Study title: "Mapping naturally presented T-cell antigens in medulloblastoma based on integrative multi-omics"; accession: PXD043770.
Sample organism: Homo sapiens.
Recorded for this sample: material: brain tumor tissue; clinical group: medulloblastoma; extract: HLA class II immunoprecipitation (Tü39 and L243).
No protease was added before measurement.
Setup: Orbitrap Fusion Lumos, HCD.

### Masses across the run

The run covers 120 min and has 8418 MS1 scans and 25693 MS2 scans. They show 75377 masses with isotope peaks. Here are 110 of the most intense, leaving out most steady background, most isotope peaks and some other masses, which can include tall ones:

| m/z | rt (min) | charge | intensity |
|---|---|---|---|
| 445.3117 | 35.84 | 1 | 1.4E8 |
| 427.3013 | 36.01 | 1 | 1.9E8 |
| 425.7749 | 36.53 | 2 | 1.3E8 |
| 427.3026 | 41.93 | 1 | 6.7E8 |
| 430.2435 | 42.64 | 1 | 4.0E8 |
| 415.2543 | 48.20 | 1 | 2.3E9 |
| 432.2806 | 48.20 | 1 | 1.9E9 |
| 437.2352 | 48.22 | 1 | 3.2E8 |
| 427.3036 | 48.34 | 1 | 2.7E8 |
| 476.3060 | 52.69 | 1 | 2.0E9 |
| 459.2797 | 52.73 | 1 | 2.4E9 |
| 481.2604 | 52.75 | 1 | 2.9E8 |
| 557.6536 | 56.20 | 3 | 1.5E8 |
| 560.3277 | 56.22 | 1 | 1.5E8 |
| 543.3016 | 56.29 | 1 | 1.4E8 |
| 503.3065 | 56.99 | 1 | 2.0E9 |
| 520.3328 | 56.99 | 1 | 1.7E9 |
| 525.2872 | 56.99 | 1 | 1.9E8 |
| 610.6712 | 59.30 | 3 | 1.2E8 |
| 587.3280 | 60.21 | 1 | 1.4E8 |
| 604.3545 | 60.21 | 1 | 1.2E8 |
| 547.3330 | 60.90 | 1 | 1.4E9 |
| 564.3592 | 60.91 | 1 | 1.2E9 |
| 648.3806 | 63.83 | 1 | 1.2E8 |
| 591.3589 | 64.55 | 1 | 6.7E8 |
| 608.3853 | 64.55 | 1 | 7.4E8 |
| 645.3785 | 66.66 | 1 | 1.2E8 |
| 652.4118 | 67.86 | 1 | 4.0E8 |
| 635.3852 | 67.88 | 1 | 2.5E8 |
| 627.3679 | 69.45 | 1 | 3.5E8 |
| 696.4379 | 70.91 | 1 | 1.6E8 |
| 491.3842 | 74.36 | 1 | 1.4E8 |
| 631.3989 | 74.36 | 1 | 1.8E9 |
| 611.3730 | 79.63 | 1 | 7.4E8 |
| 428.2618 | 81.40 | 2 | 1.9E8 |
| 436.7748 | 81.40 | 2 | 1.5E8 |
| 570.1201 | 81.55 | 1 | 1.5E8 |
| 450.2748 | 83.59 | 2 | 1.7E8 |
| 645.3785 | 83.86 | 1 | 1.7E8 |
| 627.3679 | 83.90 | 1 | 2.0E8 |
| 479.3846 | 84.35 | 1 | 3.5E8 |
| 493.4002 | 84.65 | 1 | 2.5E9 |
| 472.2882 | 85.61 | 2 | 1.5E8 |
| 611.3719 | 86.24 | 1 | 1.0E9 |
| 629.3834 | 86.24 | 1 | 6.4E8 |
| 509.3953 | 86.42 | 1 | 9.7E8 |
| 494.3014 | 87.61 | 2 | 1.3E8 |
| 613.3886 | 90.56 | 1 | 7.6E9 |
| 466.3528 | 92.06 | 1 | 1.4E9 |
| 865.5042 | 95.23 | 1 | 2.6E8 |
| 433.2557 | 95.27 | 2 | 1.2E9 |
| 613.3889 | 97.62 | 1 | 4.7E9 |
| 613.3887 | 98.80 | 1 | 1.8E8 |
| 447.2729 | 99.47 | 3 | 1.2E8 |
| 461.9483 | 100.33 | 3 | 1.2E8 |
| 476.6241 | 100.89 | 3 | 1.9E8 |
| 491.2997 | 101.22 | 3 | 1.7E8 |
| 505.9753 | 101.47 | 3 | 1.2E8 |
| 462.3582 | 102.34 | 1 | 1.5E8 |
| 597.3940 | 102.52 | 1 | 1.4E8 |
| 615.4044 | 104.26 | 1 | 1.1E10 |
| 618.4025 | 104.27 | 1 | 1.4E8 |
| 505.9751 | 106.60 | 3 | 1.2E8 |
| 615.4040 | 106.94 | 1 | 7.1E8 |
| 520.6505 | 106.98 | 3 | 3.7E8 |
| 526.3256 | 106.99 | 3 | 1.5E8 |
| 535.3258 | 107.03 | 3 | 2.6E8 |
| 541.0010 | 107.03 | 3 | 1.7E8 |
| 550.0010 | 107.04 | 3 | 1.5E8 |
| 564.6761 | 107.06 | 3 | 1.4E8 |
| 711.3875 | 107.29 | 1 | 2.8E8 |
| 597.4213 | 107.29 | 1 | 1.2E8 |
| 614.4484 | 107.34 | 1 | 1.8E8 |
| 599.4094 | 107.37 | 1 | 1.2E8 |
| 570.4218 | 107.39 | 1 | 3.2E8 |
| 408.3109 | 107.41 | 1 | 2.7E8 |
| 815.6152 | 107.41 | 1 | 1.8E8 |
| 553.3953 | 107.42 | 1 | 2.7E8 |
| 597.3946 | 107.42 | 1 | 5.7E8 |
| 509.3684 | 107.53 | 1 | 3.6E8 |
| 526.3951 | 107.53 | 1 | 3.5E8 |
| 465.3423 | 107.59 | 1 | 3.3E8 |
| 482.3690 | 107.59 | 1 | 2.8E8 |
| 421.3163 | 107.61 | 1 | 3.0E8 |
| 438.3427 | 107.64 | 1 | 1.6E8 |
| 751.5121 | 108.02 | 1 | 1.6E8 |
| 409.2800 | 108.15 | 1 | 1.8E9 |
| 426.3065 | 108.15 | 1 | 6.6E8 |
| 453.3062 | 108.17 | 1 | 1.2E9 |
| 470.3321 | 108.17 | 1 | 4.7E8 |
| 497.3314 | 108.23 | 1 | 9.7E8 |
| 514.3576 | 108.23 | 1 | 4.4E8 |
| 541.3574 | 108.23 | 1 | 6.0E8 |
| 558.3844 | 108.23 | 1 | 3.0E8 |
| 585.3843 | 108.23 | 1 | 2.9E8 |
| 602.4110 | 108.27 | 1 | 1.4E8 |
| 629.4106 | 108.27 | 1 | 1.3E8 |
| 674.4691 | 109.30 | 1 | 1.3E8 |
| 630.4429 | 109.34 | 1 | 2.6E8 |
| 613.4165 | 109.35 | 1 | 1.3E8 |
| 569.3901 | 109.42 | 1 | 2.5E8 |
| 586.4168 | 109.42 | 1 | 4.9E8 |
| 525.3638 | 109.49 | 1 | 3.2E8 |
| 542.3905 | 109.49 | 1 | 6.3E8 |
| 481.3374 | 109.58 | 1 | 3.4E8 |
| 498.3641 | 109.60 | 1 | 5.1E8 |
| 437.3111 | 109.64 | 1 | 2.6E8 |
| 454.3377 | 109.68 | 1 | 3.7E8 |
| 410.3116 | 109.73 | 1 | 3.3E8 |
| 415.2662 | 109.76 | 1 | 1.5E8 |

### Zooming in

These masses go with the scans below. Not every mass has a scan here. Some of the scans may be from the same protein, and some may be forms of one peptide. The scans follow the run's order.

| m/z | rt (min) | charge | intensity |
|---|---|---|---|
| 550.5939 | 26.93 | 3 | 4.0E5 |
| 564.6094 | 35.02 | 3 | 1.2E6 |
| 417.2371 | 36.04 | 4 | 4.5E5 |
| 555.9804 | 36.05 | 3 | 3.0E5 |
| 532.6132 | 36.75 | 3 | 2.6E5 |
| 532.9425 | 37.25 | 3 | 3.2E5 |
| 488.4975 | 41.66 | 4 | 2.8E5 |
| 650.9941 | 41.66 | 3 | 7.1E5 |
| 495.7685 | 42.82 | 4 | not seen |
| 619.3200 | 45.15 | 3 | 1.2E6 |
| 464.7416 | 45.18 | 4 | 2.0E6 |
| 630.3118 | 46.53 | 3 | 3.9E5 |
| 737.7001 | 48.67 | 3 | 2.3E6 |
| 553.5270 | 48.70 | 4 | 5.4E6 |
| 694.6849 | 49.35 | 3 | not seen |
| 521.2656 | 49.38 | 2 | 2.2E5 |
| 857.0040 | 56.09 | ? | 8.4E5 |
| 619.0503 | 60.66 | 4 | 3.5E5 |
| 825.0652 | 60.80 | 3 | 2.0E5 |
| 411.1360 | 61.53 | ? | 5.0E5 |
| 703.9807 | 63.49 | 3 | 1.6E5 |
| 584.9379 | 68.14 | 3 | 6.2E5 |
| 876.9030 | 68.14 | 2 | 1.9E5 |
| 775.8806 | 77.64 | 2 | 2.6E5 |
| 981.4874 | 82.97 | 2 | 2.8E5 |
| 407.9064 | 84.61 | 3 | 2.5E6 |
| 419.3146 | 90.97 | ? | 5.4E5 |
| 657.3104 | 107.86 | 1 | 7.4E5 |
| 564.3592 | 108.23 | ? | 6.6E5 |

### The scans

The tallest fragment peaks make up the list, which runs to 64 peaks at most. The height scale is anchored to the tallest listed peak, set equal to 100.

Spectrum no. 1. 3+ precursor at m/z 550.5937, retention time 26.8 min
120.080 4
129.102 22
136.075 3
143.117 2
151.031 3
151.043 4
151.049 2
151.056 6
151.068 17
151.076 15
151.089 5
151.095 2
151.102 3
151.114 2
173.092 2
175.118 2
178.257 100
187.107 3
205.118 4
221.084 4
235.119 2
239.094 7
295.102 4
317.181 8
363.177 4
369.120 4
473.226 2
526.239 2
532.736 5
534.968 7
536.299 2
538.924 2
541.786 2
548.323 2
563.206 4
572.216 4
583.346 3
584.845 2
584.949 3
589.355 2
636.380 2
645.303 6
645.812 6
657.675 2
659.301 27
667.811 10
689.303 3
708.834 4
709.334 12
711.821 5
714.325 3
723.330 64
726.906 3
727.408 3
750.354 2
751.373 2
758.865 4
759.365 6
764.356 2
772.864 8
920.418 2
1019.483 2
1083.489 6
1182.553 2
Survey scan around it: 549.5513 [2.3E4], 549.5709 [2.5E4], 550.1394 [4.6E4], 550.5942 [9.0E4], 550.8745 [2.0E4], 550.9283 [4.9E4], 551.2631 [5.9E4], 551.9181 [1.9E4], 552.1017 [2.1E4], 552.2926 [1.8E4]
Putative peptide: GAPHYYEQTRGGQVS - 0.90
Peak annotations:
Y immonium: 136.075
y2-H2O: 187.107
y2: 205.118
b4: 363.177
b5: 526.239
b12++: 659.301
b6: 689.303
b13-H2O++: 714.325
b13++: 723.330
b14-NH3++: 764.356
b14++: 772.864

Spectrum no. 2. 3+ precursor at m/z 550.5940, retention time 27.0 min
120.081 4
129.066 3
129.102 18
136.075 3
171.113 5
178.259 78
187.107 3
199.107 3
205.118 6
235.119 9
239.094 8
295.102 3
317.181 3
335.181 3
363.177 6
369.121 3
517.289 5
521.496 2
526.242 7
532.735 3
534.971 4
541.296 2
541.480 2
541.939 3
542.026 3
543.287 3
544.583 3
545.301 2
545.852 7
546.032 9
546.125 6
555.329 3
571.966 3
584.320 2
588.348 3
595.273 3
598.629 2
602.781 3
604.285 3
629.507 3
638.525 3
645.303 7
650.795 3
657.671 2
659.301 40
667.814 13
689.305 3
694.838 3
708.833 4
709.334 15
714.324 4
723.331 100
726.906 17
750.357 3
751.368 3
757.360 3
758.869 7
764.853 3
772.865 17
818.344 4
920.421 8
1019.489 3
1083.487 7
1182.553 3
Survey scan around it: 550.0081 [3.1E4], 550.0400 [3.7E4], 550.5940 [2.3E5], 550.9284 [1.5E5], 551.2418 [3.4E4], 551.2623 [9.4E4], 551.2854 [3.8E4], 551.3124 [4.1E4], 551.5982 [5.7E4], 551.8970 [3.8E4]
The same precursor as scan 1 and at about the same time. Shared peaks include that scan's b4, b5, b6, b12++, b13++, b14++ and y2.
Putative peptide: GAPHYYEQTRGGQVS - 0.99
Peak annotations:
b2: 129.066
Y immonium: 136.075
y2-H2O: 187.107
y2: 205.118
a4: 335.181
b4: 363.177
b5: 526.242
b12++: 659.301
b6: 689.305
b13-H2O++: 714.324
b13++: 723.331
b14++: 772.865
b7: 818.344

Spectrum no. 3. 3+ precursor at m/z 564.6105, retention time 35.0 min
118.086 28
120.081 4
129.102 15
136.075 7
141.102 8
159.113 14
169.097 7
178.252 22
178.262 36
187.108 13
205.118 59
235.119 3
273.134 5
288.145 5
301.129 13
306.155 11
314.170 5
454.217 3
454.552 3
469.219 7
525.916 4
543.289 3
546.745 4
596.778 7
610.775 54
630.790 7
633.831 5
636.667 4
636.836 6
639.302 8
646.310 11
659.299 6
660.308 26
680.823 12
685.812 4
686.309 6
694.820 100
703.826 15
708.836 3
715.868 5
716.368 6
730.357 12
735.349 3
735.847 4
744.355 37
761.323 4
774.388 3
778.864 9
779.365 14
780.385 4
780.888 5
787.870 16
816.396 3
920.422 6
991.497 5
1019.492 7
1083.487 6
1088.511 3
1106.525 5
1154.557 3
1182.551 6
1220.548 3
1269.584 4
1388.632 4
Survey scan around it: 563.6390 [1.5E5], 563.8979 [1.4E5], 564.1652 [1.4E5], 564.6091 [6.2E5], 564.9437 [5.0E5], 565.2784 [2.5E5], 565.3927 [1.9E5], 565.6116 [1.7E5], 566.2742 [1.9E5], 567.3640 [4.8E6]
Putative peptide: APHYYEQTRGGQVSV - 0.99
Peak annotations:
y1: 118.086
Y immonium: 136.075
a2: 141.102
b2: 169.097
y2-H2O: 187.108
y2: 205.118
int. PH: 235.119
int. HY-CO: 273.134
b3-H2O: 288.145
int. HY: 301.129
b3: 306.155
b4: 469.219
b11++: 630.790
b12-H2O++: 685.812
b12-NH3++: 686.309
b12++: 694.820
b13-H2O++: 735.349
b13-NH3++: 735.847
b13++: 744.355
b6: 761.323
b14-H2O++: 778.864
b14-H2O++ 13C: 779.365
b14++: 787.870
b12: 1388.632

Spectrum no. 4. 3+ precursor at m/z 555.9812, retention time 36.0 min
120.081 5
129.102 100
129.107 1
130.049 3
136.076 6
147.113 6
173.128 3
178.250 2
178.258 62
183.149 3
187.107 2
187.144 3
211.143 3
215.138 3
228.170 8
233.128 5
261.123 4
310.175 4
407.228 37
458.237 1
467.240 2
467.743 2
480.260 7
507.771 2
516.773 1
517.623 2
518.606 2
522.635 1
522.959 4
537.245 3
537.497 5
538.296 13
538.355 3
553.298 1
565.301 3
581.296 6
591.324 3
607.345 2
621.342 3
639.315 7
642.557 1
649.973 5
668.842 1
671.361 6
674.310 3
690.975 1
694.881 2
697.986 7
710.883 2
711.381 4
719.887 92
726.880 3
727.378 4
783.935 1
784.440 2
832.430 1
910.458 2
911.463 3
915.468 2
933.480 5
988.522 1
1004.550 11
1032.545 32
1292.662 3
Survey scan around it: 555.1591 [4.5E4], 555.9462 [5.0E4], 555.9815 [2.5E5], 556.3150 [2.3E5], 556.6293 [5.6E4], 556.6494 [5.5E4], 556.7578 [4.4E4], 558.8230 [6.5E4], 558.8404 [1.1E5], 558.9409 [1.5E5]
Putative peptide: VKPTYRNSITVPYK - 0.99
Peak annotations:
y1-H2O: 129.102
Y immonium: 136.076
y1: 147.113
b2-NH3: 211.143
b2: 228.170
y2: 310.175
y3: 407.228
y12+++: 480.260
y13+++: 522.959
y5: 607.345
y11++: 671.361
y12-H2O++: 710.883
y12-H2O++ 13C: 711.381
y12++: 719.887
y13++: 783.935
y13++ 13C: 784.440

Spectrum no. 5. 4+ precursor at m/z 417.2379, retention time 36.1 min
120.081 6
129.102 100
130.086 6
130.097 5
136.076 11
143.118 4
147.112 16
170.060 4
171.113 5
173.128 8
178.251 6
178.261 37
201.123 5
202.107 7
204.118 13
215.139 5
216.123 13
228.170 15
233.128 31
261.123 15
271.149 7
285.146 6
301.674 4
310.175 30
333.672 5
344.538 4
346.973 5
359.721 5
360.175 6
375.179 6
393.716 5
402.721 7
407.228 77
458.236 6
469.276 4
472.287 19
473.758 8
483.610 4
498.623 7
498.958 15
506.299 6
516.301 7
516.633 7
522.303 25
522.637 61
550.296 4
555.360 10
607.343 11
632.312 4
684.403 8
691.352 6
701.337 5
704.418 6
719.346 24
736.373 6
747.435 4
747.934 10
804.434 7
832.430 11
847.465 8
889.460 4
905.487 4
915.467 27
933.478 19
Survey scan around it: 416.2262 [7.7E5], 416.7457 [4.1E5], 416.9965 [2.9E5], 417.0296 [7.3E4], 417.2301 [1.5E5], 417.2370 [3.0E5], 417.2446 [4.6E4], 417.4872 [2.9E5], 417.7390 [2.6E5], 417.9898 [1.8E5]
The same neutral mass as scan 4, in a different charge state and at about the same time. Recurring here: that scan's b2, y1, y2, y3 and y5.
Putative peptide: VKPTYRNSITVPYK - 0.99
Peak annotations:
y1-H2O: 129.102
y1-NH3: 130.086
Y immonium: 136.076
y1: 147.112
y3++: 204.118
b2: 228.170
y2: 310.175
y3: 407.228
b8++: 473.758
y4: 506.299
y5: 607.343
int. PTYRN: 632.312
int. PTYRNS: 719.346

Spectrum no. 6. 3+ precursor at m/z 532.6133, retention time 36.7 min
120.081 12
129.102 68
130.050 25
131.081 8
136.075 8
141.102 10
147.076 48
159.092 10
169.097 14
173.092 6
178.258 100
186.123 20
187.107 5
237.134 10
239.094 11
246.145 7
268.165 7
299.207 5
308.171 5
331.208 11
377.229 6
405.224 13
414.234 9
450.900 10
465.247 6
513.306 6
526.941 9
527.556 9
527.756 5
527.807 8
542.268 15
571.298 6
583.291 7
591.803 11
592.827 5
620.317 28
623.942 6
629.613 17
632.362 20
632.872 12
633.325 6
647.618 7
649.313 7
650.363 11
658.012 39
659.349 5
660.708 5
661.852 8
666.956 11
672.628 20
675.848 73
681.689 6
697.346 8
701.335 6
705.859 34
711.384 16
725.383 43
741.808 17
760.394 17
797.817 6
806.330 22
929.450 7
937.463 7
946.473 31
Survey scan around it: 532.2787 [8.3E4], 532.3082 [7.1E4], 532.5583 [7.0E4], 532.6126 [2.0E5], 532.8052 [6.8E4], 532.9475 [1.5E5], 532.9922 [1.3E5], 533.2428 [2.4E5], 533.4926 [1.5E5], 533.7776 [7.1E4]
Putative peptide: GKIDVHWTRAGEVQ - 0.99
Peak annotations:
y1-NH3: 130.050
b3-H2O++: 141.102
y1: 147.076
W immonium: 159.092
b2-NH3: 169.097
b2: 186.123
int. VH: 237.134
y2: 246.145
b3: 299.207
b4: 414.234
int. IDVH: 465.247
b5: 513.306
p-NH3+++: 526.941
y9++: 542.268
y10-NH3++: 583.291
y10++: 591.803
y11++: 649.313
b6: 650.363
y6: 659.349
b12++: 675.848
y12-NH3++: 697.346
y12++: 705.859
b13++: 725.383
y7: 760.394
y8-NH3: 929.450
y8: 946.473

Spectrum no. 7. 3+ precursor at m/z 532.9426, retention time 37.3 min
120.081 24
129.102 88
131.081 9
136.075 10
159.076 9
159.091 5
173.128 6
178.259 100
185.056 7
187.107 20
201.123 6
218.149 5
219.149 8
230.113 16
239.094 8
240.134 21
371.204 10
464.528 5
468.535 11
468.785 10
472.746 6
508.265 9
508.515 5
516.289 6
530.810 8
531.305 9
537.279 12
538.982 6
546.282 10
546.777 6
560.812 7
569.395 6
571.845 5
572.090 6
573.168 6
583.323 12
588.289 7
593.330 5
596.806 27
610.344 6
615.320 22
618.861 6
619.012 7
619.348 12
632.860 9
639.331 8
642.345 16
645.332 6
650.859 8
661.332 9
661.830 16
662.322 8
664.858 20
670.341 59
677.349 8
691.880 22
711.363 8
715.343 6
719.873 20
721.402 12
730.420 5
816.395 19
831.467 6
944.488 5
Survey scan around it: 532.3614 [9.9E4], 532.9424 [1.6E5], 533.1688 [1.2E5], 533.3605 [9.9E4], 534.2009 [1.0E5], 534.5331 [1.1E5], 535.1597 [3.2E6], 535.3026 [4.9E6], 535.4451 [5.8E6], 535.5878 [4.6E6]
Putative peptide: GTVFTFKTNRQSPN - 0.99
Peak annotations:
F immonium: 120.081
a2: 131.081
b2: 159.076
y2: 230.113
b3-H2O: 240.134
y8++: 472.746
y9-H2O++: 537.279
y9++: 546.282
y10-NH3++: 588.289
y10++: 596.806
y11-H2O++: 661.332
y11-NH3++: 661.830
y11++: 670.341
y12-NH3++: 711.363
y6: 715.343
y12++: 719.873
y7: 816.395
y8: 944.488

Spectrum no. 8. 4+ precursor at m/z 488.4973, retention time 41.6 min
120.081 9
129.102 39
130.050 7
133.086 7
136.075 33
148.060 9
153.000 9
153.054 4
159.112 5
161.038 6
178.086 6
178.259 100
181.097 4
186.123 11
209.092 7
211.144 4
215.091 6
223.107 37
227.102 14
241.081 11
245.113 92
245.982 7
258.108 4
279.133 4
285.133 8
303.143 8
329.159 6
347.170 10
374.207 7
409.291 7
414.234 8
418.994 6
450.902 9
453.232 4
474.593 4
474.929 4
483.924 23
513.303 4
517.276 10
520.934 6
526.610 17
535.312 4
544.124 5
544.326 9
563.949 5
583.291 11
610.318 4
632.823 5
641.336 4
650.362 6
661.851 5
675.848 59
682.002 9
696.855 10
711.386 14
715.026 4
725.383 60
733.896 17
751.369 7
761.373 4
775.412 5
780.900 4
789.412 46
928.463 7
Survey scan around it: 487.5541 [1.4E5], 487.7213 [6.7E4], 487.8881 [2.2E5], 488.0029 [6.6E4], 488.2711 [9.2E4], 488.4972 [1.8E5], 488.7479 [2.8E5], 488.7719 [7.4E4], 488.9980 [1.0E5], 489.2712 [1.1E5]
Compared with scan 6, the neutral mass is about 355.14 Da heavier. Shared peaks include that scan's b2, b4, b5, b6, b12++ and b13++.
Putative peptide: GKIDVHWTRAGEVQEPE - 0.99
Peak annotations:
y1-H2O: 130.050
y1: 148.060
b2: 186.123
y2-H2O: 227.102
y2: 245.113
int. QE: 258.108
b4: 414.234
b12+++: 450.902
b13+++: 483.924
b5: 513.303
b14+++: 526.610
b6: 650.362
b12++: 675.848
b13++: 725.383
b14-NH3++: 780.900
b14++: 789.412

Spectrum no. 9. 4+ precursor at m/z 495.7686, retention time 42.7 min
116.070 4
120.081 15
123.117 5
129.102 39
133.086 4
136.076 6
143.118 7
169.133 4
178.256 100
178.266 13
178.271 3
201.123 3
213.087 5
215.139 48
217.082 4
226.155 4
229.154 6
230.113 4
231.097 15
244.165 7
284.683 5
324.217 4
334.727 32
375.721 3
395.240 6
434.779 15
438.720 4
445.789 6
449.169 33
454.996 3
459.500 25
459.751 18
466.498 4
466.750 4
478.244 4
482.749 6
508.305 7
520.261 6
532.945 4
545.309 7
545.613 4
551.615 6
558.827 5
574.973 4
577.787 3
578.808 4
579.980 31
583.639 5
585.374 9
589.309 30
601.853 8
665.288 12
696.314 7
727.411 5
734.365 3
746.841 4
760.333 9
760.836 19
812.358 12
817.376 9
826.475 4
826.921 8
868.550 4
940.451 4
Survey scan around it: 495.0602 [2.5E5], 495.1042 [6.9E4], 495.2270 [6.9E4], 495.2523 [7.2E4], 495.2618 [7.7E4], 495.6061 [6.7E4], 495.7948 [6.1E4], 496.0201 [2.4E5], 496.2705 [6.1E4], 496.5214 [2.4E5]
Putative peptide: TDRYEFKVNAKDKGIPV - 0.99
Peak annotations:
F immonium: 120.081
Y immonium: 136.076
y2: 215.139
b2: 217.082
b8++: 520.261
b14+++: 551.615
b15+++: 589.309
b5: 665.288
b12++: 734.365
b6: 812.358
b14++: 826.921
b7: 940.451

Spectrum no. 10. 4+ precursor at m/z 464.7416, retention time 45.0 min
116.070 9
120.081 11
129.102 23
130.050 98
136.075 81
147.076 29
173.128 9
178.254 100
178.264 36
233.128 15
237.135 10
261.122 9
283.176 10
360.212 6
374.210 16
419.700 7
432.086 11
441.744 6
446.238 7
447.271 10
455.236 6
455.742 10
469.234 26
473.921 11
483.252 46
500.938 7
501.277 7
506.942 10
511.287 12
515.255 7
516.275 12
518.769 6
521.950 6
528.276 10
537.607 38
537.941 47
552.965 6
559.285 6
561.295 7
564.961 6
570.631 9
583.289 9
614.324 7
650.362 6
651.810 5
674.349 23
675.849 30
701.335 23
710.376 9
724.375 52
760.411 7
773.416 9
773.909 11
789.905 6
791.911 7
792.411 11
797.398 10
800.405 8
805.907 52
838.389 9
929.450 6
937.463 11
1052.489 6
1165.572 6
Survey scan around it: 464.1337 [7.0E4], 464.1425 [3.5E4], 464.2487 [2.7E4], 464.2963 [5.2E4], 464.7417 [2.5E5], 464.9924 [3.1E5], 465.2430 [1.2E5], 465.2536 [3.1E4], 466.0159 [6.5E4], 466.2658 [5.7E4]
Relative to scan 6, the neutral mass is about 260.12 Da heavier. The peaks in common include that scan's y1. Shifted by that mass, divided by the ion's charge: that scan's b2 to 446.238 (b4 here), b4 to 674.349 (b6 here), b5 to 773.416 (b7 here), b12++ to 805.907 (b14++ here).
Putative peptide: YPGKIDVHWTRAGEVQ - 0.99
Peak annotations:
y1-NH3: 130.050
Y immonium: 136.075
y1: 147.076
a2: 233.128
b2: 261.122
int. PGK: 283.176
b4: 446.238
b8++: 455.742
int. PGKID: 511.287
b14+++: 537.607
b14+++ 13C: 537.941
y15+++: 564.961
b15+++: 570.631
y10-NH3++: 583.289
b6: 674.349
b7: 773.416
y14-NH3++: 789.905
b14-NH3++: 797.398
b14++: 805.907
y8-NH3: 929.450
y10-NH3: 1165.572

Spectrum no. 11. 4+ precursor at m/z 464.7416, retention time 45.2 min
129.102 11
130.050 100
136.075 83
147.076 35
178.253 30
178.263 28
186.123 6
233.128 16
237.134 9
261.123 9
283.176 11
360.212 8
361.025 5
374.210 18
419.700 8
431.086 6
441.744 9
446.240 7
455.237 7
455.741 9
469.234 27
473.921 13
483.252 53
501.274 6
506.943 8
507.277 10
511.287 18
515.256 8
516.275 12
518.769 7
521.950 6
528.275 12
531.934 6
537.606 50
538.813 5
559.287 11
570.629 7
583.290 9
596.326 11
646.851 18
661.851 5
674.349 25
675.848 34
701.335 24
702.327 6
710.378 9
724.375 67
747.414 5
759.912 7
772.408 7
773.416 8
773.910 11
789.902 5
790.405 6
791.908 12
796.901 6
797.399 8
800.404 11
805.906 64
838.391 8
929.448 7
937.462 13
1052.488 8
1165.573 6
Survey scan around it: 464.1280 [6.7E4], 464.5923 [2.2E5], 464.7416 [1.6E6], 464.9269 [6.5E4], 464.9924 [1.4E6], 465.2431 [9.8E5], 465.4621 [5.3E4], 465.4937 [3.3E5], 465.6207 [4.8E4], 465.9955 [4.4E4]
Same precursor as scan 10 and at about the same time. Recurring here: that scan's b4, b6, b7, b8++, b14++, b14+++, b15+++ and y1.
Putative peptide: YPGKIDVHWTRAGEVQ - 0.90
Peak annotations:
y1-NH3: 130.050
Y immonium: 136.075
y1: 147.076
int. GK: 186.123
a2: 233.128
int. VH: 237.134
b2: 261.123
int. PGK: 283.176
b4: 446.240
b8++: 455.741
int. PGKID: 511.287
b14+++: 537.606
b15+++: 570.629
y10-NH3++: 583.290
b6: 674.349
b7: 773.416
y14-NH3++: 789.902
y14-NH3++ 13C: 790.405
b14-H2O++: 796.901
b14-NH3++: 797.399
b14++: 805.906
y8-NH3: 929.448
y10-NH3: 1165.573

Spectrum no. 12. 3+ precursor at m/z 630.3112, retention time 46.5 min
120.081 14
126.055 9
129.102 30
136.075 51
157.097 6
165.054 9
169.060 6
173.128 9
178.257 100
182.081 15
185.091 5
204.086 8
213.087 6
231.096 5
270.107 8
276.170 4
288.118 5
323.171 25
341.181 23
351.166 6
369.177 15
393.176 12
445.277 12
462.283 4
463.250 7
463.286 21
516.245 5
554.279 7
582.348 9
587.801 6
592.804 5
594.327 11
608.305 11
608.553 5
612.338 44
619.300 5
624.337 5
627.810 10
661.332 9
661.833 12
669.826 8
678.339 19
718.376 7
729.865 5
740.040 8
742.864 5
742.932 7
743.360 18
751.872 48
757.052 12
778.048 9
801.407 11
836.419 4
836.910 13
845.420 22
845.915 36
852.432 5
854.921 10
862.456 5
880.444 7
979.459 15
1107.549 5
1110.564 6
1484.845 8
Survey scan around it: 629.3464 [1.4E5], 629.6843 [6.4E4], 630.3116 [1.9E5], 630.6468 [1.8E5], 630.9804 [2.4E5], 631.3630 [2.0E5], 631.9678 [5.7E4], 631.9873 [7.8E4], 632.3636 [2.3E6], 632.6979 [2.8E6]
Putative peptide: EGTVFTFKTNRQSPNY - 0.99
Peak annotations:
F immonium: 120.081
Y immonium: 136.075
int. SP-CO: 157.097
b2-H2O: 169.060
y1: 182.081
int. SP: 185.091
b3-H2O: 270.107
int. FK: 276.170
b3: 288.118
b4-H2O: 369.177
y3: 393.176
b5-H2O: 516.245
y9++: 554.279
y10-NH3++: 619.300
y10++: 627.810
y11-NH3++: 669.826
y11++: 678.339
y12-H2O++: 742.864
y12-NH3++: 743.360
y12++: 751.872
y13++: 801.407
b15-H2O++: 845.420
b15-NH3++: 845.915
y15++: 880.444
y8: 979.459
y9: 1107.549

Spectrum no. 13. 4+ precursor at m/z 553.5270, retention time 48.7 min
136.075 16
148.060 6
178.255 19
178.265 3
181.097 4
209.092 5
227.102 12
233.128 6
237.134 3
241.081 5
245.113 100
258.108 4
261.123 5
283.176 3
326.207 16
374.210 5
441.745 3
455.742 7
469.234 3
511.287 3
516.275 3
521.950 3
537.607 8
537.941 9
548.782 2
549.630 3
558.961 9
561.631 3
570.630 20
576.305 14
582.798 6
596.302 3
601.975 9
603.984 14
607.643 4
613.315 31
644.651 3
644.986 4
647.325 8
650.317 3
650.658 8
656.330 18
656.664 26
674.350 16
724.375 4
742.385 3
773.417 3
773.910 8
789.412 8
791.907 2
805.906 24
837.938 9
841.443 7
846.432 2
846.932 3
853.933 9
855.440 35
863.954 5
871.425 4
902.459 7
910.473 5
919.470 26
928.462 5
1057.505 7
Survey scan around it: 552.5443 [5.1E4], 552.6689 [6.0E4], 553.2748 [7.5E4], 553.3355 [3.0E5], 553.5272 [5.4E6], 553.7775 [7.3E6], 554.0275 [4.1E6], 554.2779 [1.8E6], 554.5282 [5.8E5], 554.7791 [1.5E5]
Against scan 8, this peptide measures about 260.12 Da heavier. Recurring here: scan 8's y1 and y2. Shifted by that mass, divided by the ion's charge: that scan's b4 to 674.350 (b6 here), b5 to 773.417 (b7 here), b6 to 910.473 (b8 here), b12++ to 805.906 (b14++ here), b12+++ to 537.607 (b14+++ here).
Putative peptide: YPGKIDVHWTRAGEVQEPE - 0.99
Peak annotations:
Y immonium: 136.075
y1: 148.060
y2-H2O: 227.102
a2: 233.128
int. VH: 237.134
y2: 245.113
int. QE: 258.108
b2: 261.123
int. PGK: 283.176
b8++: 455.742
int. PGKID: 511.287
b14+++: 537.607
b14+++ 13C: 537.941
b9++: 548.782
b15+++: 570.630
b16+++: 613.315
b17+++: 656.330
b17+++ 13C: 656.664
b6: 674.350
b7: 773.417
b14++: 805.906
b15-H2O++: 846.432
b15-NH3++: 846.932
b15++: 855.440
b8: 910.473
b16++: 919.470

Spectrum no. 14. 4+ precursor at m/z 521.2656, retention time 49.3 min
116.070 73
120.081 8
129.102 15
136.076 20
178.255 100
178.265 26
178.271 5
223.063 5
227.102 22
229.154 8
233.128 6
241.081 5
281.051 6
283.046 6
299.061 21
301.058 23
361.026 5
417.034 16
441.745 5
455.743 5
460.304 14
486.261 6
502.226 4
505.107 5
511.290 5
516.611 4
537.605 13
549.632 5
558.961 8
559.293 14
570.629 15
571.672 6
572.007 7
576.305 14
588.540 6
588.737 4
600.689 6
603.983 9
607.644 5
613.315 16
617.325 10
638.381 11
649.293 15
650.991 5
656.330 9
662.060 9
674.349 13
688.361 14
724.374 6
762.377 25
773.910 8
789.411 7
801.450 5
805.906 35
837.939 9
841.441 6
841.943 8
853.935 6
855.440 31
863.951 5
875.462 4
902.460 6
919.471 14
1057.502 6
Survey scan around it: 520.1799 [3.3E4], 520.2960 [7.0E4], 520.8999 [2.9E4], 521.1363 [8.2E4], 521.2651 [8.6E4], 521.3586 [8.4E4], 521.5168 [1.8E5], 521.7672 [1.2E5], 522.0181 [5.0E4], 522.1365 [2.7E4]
Relative to scan 13, this peptide measures about 129.05 Da lighter. Recurring here: that scan's b8++, b14++, b14+++, b15++, b15+++, b16++, b16+++ and b17+++. Moved by the same mass: scan 13's y2 to 116.070 (y1 here).
Putative peptide: YPGKIDVHWTRAGEVQEP - 0.90
Peak annotations:
y1: 116.070
Y immonium: 136.076
y2-H2O: 227.102
a2: 233.128
b8++: 455.743
int. PGKID: 511.290
b14+++: 537.605
b15+++: 570.629
b16+++: 613.315
b17+++: 656.330
b6: 674.349
b14++: 805.906
b15++: 855.440
y16-H2O++: 902.460
b16++: 919.471
Likely interfering peptide: RSEEFLIAGKLQDG (3+), giving b4 502.226, y6 617.325, b5 649.293, y7 688.361, b6 762.377, y8 801.450, b7 875.462

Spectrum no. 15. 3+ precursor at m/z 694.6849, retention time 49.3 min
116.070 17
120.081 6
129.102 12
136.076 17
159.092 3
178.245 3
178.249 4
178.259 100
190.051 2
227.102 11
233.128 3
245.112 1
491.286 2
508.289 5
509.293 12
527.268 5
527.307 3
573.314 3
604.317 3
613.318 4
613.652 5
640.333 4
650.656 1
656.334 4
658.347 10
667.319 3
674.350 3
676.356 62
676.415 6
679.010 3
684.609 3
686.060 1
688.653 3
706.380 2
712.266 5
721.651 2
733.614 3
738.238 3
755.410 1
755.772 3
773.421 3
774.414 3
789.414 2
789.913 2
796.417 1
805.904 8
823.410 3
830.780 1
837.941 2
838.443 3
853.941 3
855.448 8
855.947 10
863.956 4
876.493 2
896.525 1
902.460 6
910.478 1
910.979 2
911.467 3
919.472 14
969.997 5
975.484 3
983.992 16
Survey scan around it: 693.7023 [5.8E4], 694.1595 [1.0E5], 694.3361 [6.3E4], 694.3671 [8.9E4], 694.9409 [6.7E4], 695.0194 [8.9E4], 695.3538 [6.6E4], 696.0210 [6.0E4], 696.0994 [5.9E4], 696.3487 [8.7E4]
Same neutral mass as scan 14, in a different charge state and at about the same time. The peaks in common include scan 14's b6, b14++, b15++, b16++ and y1.
Putative peptide: YPGKIDVHWTRAGEVQEP - 0.90
Peak annotations:
y1: 116.070
Y immonium: 136.076
W immonium: 159.092
y2-H2O: 227.102
a2: 233.128
y2: 245.112
y17+++: 640.333
b6-H2O: 656.334
b6: 674.350
b7-H2O: 755.410
b7: 773.421
b14++: 805.904
b15++: 855.448
b15++ 13C: 855.947
y16-H2O++: 902.460
b8: 910.478
y16++: 911.467
b16++: 919.472
b17-NH3++: 975.484
b17++: 983.992

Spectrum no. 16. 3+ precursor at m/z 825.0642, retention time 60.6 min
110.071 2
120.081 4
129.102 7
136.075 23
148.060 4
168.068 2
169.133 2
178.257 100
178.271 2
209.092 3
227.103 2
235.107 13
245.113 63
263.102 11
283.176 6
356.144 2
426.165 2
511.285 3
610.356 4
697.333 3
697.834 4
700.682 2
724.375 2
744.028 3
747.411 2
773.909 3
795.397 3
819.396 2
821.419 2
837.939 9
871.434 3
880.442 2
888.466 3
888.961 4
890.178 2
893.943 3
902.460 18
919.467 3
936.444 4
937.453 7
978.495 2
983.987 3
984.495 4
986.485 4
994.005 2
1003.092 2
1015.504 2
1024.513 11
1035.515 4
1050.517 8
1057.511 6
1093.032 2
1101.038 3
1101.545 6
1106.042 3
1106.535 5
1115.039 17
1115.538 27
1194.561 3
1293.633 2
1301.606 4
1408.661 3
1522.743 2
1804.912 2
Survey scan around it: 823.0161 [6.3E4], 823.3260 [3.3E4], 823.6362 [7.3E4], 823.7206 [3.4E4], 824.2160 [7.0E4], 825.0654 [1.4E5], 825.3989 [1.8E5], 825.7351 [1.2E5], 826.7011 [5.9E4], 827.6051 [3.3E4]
Compared with scan 13, the neutral mass is about 262.09 Da heavier. Recurring here: that scan's y1 and y2. Shifted by that mass, divided by the ion's charge: scan 13's b6 to 936.444 (b8 here), b7 to 1035.515 (b9 here), b15++ to 986.485 (b17++ here), b16++ to 1050.517 (b18++ here).
Putative peptide: DFYPGKIDVHWTRAGEVQEPE - 0.99
Peak annotations:
H immonium: 110.071
F immonium: 120.081
Y immonium: 136.075
y1: 148.060
y2-H2O: 227.103
a2: 235.107
y2: 245.113
b2: 263.102
int. PGK: 283.176
y3-H2O: 356.144
b3: 426.165
int. PGKID: 511.285
int. PGKIDV: 610.356
b7: 821.419
b8: 936.444
b17++: 986.485
y18-H2O++: 1015.504
y18++: 1024.513
b9: 1035.515
b18++: 1050.517
y19++: 1106.042
b19-NH3++: 1106.535
b19++: 1115.039
y10: 1115.538
y11: 1301.606

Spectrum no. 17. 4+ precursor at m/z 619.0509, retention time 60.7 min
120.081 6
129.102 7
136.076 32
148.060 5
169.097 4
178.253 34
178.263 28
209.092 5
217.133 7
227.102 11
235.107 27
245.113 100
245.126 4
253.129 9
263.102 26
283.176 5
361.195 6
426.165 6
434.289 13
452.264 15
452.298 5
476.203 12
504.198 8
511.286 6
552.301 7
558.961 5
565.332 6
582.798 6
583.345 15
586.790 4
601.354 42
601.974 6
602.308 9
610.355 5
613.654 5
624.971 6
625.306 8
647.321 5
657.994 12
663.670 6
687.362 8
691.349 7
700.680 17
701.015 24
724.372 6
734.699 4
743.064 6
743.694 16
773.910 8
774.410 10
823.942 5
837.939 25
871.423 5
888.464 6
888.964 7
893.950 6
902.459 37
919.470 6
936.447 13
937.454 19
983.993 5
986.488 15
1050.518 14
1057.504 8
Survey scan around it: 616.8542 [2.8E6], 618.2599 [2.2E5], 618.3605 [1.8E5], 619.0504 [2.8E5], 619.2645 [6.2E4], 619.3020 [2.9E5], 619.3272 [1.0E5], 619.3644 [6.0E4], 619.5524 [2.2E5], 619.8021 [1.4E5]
The same neutral mass as scan 16, at another charge and at about the same time. Recurring here: that scan's b2, b3, b8, b17++, b18++, y1 and y2.
Putative peptide: DFYPGKIDVHWTRAGEVQEPE - 0.90
Peak annotations:
F immonium: 120.081
Y immonium: 136.076
y1: 148.060
y2-H2O: 227.102
a2: 235.107
y2: 245.113
b2: 263.102
int. PGK: 283.176
b3: 426.165
int. PGKID: 511.286
b10++: 586.790
int. PGKIDV: 610.355
b16+++: 624.971
b16+++ 13C: 625.306
b17+++: 657.994
b18+++: 700.680
b18+++ 13C: 701.015
b19+++: 743.694
b8: 936.447
b17++: 986.488
b18++: 1050.518

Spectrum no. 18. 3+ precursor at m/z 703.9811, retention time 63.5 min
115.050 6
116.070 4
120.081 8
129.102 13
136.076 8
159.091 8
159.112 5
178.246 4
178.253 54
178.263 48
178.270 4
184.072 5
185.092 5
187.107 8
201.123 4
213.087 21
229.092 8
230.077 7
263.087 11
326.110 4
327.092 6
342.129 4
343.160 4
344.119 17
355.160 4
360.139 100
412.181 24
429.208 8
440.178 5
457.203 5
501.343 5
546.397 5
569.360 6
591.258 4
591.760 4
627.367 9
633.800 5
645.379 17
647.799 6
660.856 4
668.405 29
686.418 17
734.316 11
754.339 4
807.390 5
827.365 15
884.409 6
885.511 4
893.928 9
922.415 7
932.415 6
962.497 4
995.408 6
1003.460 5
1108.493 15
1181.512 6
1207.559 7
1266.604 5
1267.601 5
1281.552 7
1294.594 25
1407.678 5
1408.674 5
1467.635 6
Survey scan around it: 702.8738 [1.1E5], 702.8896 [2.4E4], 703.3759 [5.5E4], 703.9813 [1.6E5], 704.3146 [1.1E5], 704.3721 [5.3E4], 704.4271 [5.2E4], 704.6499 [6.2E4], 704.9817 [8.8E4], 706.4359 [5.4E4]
Putative peptide: GGNDLSVWDYAHQHGIPDE - 0.99
Peak annotations:
b2: 115.050
Y immonium: 136.076
W immonium: 159.091
b3: 229.092
y2: 263.087
b4-H2O: 326.110
b4-NH3: 327.092
y3-H2O: 342.129
int. NDL: 343.160
b4: 344.119
y3: 360.139
a5: 429.208
b5-NH3: 440.178
b5: 457.203
y12++: 734.316
y14++: 827.365
y8: 932.415
y9: 1003.460
y11: 1281.552
y12: 1467.635

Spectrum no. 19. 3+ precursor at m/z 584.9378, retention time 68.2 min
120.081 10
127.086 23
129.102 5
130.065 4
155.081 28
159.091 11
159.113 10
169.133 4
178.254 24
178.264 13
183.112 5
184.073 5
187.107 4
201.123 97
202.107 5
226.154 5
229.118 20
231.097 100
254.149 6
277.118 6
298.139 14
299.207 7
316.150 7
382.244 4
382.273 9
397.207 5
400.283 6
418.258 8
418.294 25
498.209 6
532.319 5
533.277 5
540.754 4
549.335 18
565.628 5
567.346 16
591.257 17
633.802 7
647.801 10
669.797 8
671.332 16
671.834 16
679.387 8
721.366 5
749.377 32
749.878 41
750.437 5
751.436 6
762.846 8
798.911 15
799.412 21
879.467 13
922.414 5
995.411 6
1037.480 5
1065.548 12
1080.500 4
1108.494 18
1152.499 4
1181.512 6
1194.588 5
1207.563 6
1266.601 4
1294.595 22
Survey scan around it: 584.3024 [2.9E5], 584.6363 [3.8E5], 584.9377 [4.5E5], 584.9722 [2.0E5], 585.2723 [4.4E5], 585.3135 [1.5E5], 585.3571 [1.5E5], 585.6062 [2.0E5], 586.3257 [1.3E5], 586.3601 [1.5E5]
Putative peptide: DLSVWDYAHQHGIPD - 0.90
Peak annotations:
W immonium: 159.091
a2: 201.123
b2: 229.118
y2: 231.097
b3-H2O: 298.139
b3: 316.150
b4-H2O: 397.207
y11++: 669.797
y13++: 762.846
y9: 1037.480
y10: 1152.499
Likely interfering peptide: GPVGVFEWEAFARGTK (3+), giving b2 155.081, b3 254.149, y5 532.319, y6 679.387, y8 879.467, y9 1065.548, y10 1194.588

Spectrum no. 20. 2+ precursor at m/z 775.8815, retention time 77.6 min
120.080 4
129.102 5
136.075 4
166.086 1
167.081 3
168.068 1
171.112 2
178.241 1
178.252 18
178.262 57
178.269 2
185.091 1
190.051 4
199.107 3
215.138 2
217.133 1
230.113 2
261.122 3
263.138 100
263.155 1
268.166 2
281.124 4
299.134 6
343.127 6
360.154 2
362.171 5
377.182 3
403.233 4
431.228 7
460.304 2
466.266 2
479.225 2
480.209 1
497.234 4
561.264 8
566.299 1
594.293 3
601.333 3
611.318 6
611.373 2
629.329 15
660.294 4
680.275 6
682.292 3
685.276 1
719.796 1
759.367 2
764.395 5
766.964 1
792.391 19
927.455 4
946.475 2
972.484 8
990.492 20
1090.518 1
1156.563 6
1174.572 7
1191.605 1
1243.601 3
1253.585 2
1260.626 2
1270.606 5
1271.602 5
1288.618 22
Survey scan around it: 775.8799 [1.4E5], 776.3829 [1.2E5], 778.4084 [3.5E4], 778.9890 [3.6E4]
Putative peptide: YPTPGLYPTPSNPF - 0.99
Peak annotations:
F immonium: 120.080
Y immonium: 136.075
y1: 166.086
int. PS-H2O: 167.081
int. GL: 171.112
int. PS: 185.091
int. PT: 199.107
b2: 261.122
y2: 263.138
int. PGL: 268.166
int. PSN-H2O: 281.124
int. PSN: 299.134
y3-NH3: 360.154
b3: 362.171
y3: 377.182
int. PGLY: 431.228
int. PTPGL: 466.266
int. PTPSN: 497.234
y5: 561.264
a6: 601.333
b6-H2O: 611.318
b6: 629.329
y7: 759.367
a7: 764.395
b7: 792.391
b9-H2O: 972.484
b9: 990.492
b11-H2O: 1156.563
b11: 1174.572
a12: 1260.626
b12-H2O: 1270.606
b12-NH3: 1271.602
b12: 1288.618

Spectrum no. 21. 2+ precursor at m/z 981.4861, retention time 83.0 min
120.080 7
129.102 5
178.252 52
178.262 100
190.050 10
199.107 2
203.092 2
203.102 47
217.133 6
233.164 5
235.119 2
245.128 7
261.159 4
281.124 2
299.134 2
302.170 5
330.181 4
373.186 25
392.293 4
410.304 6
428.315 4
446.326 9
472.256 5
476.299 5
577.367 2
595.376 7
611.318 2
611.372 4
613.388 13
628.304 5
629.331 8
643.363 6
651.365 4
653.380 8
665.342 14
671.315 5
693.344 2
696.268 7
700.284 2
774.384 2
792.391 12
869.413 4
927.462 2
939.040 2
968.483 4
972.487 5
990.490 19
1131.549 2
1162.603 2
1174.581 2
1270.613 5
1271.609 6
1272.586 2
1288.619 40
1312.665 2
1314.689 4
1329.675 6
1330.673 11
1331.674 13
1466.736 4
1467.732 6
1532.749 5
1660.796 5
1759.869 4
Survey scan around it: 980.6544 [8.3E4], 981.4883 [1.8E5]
Against scan 20, this peptide measures about 411.21 Da heavier. Recurring here: that scan's b6, b7, b9, b11 and b12.
Putative peptide: YPTPGLYPTPSNPFQVPS - 0.90
Peak annotations:
F immonium: 120.080
y2: 203.102
int. PSN-H2O: 281.124
int. PSN: 299.134
y3: 302.170
int. PFQ: 373.186
int. PFQV: 472.256
b6-H2O: 611.318
b6: 629.331
int. PSNPFQ: 671.315
b7-H2O: 774.384
b7: 792.391
b9: 990.490
b11: 1174.581
b12-H2O: 1270.613
b12-H2O 13C: 1271.609
b12: 1288.619
b14: 1532.749
b15: 1660.796
b16: 1759.869

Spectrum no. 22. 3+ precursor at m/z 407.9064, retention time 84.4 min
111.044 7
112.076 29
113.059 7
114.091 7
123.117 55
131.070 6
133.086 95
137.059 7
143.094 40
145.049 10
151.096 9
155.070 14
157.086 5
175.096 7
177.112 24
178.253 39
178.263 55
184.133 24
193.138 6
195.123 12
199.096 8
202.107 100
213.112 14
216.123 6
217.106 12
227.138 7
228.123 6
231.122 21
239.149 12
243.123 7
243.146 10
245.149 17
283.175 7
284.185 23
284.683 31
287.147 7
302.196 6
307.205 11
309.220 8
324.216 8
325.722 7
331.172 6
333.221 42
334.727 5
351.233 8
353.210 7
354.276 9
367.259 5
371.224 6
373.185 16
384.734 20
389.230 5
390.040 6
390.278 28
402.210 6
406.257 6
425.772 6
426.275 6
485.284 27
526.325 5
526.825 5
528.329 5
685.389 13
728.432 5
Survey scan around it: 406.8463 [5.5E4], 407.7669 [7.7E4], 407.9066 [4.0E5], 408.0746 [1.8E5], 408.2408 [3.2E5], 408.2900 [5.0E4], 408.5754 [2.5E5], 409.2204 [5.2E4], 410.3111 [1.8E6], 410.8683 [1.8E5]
Putative peptide: none found

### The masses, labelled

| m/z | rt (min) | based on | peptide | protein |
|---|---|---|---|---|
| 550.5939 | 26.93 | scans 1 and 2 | GAPHYYEQTRGGQVS | ITGAX (or a close relative) |
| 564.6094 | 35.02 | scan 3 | APHYYEQTRGGQVSV | ITGAX (or a close relative) |
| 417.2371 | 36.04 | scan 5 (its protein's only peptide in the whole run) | VKPTYRNSITVPYK | PURA (rests on one peptide) |
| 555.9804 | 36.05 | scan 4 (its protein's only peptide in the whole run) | VKPTYRNSITVPYK | PURA (rests on one peptide) |
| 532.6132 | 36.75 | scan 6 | GKIDVHWTRAGEVQ | AZGP1 |
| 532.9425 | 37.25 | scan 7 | GTVFTFKTNRQSPN | PREP |
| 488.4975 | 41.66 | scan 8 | GKIDVHWTRAGEVQEPE | AZGP1 |
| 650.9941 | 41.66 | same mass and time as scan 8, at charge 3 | GKIDVHWTRAGEVQEPE | AZGP1 |
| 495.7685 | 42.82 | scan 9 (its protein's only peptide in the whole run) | TDRYEFKVNAKDKGIPV | PCDH7 (rests on one peptide) |
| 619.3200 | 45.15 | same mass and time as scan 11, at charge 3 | YPGKIDVHWTRAGEVQ | AZGP1 |
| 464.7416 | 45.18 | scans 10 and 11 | YPGKIDVHWTRAGEVQ | AZGP1 |
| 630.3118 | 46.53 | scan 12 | EGTVFTFKTNRQSPNY | PREP |
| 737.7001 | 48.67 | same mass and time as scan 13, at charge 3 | YPGKIDVHWTRAGEVQEPE | AZGP1 |
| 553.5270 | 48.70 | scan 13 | YPGKIDVHWTRAGEVQEPE | AZGP1 |
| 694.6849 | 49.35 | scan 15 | YPGKIDVHWTRAGEVQEP | AZGP1 |
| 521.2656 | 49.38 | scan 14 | YPGKIDVHWTRAGEVQEP | AZGP1 |
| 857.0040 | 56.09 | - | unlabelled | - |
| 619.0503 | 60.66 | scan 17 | DFYPGKIDVHWTRAGEVQEPE | AZGP1 |
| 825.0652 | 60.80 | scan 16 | DFYPGKIDVHWTRAGEVQEPE | AZGP1 |
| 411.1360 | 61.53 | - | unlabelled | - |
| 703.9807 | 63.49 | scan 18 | GGNDLSVWDYAHQHGIPDE | CTSZ |
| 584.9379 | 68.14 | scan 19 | DLSVWDYAHQHGIPD | CTSZ |
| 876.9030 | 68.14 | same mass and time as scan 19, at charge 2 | DLSVWDYAHQHGIPD | CTSZ |
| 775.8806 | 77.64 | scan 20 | YPTPGLYPTPSNPF | MAPK1IP1L |
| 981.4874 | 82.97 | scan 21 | YPTPGLYPTPSNPFQVPS | MAPK1IP1L |
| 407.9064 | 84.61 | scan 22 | unlabelled | - |
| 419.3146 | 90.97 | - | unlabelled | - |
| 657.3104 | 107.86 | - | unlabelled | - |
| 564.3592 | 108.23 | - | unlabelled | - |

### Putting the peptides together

- Scans 1, 2 and 3: 2 peptides of Integrin alpha-X (ITGAX, P20702). These scans cover residues 479-494 of its 1163 residues. Each could also come from a close relative.
- Scans 6, 8, 10, 11, 13, 14, 15, 16 and 17: 6 peptides of Zinc-alpha-2-glycoprotein (AZGP1, P25311). These scans cover residues 229-249 of its 298 residues.
- Scans 7 and 12: 2 peptides of Prolyl endopeptidase (PREP, P48147). These scans cover residues 296-311 of its 710 residues.
- Scans 18 and 19: 2 peptides of Cathepsin Z (CTSZ, Q9UBR2). These scans cover residues 134-152 of its 303 residues.
- Scans 20 and 21: 2 peptides of MAPK-interacting and spindle-stabilizing protein-like (MAPK1IP1L, Q8NDC0). These scans cover residues 212-229 of its 245 residues.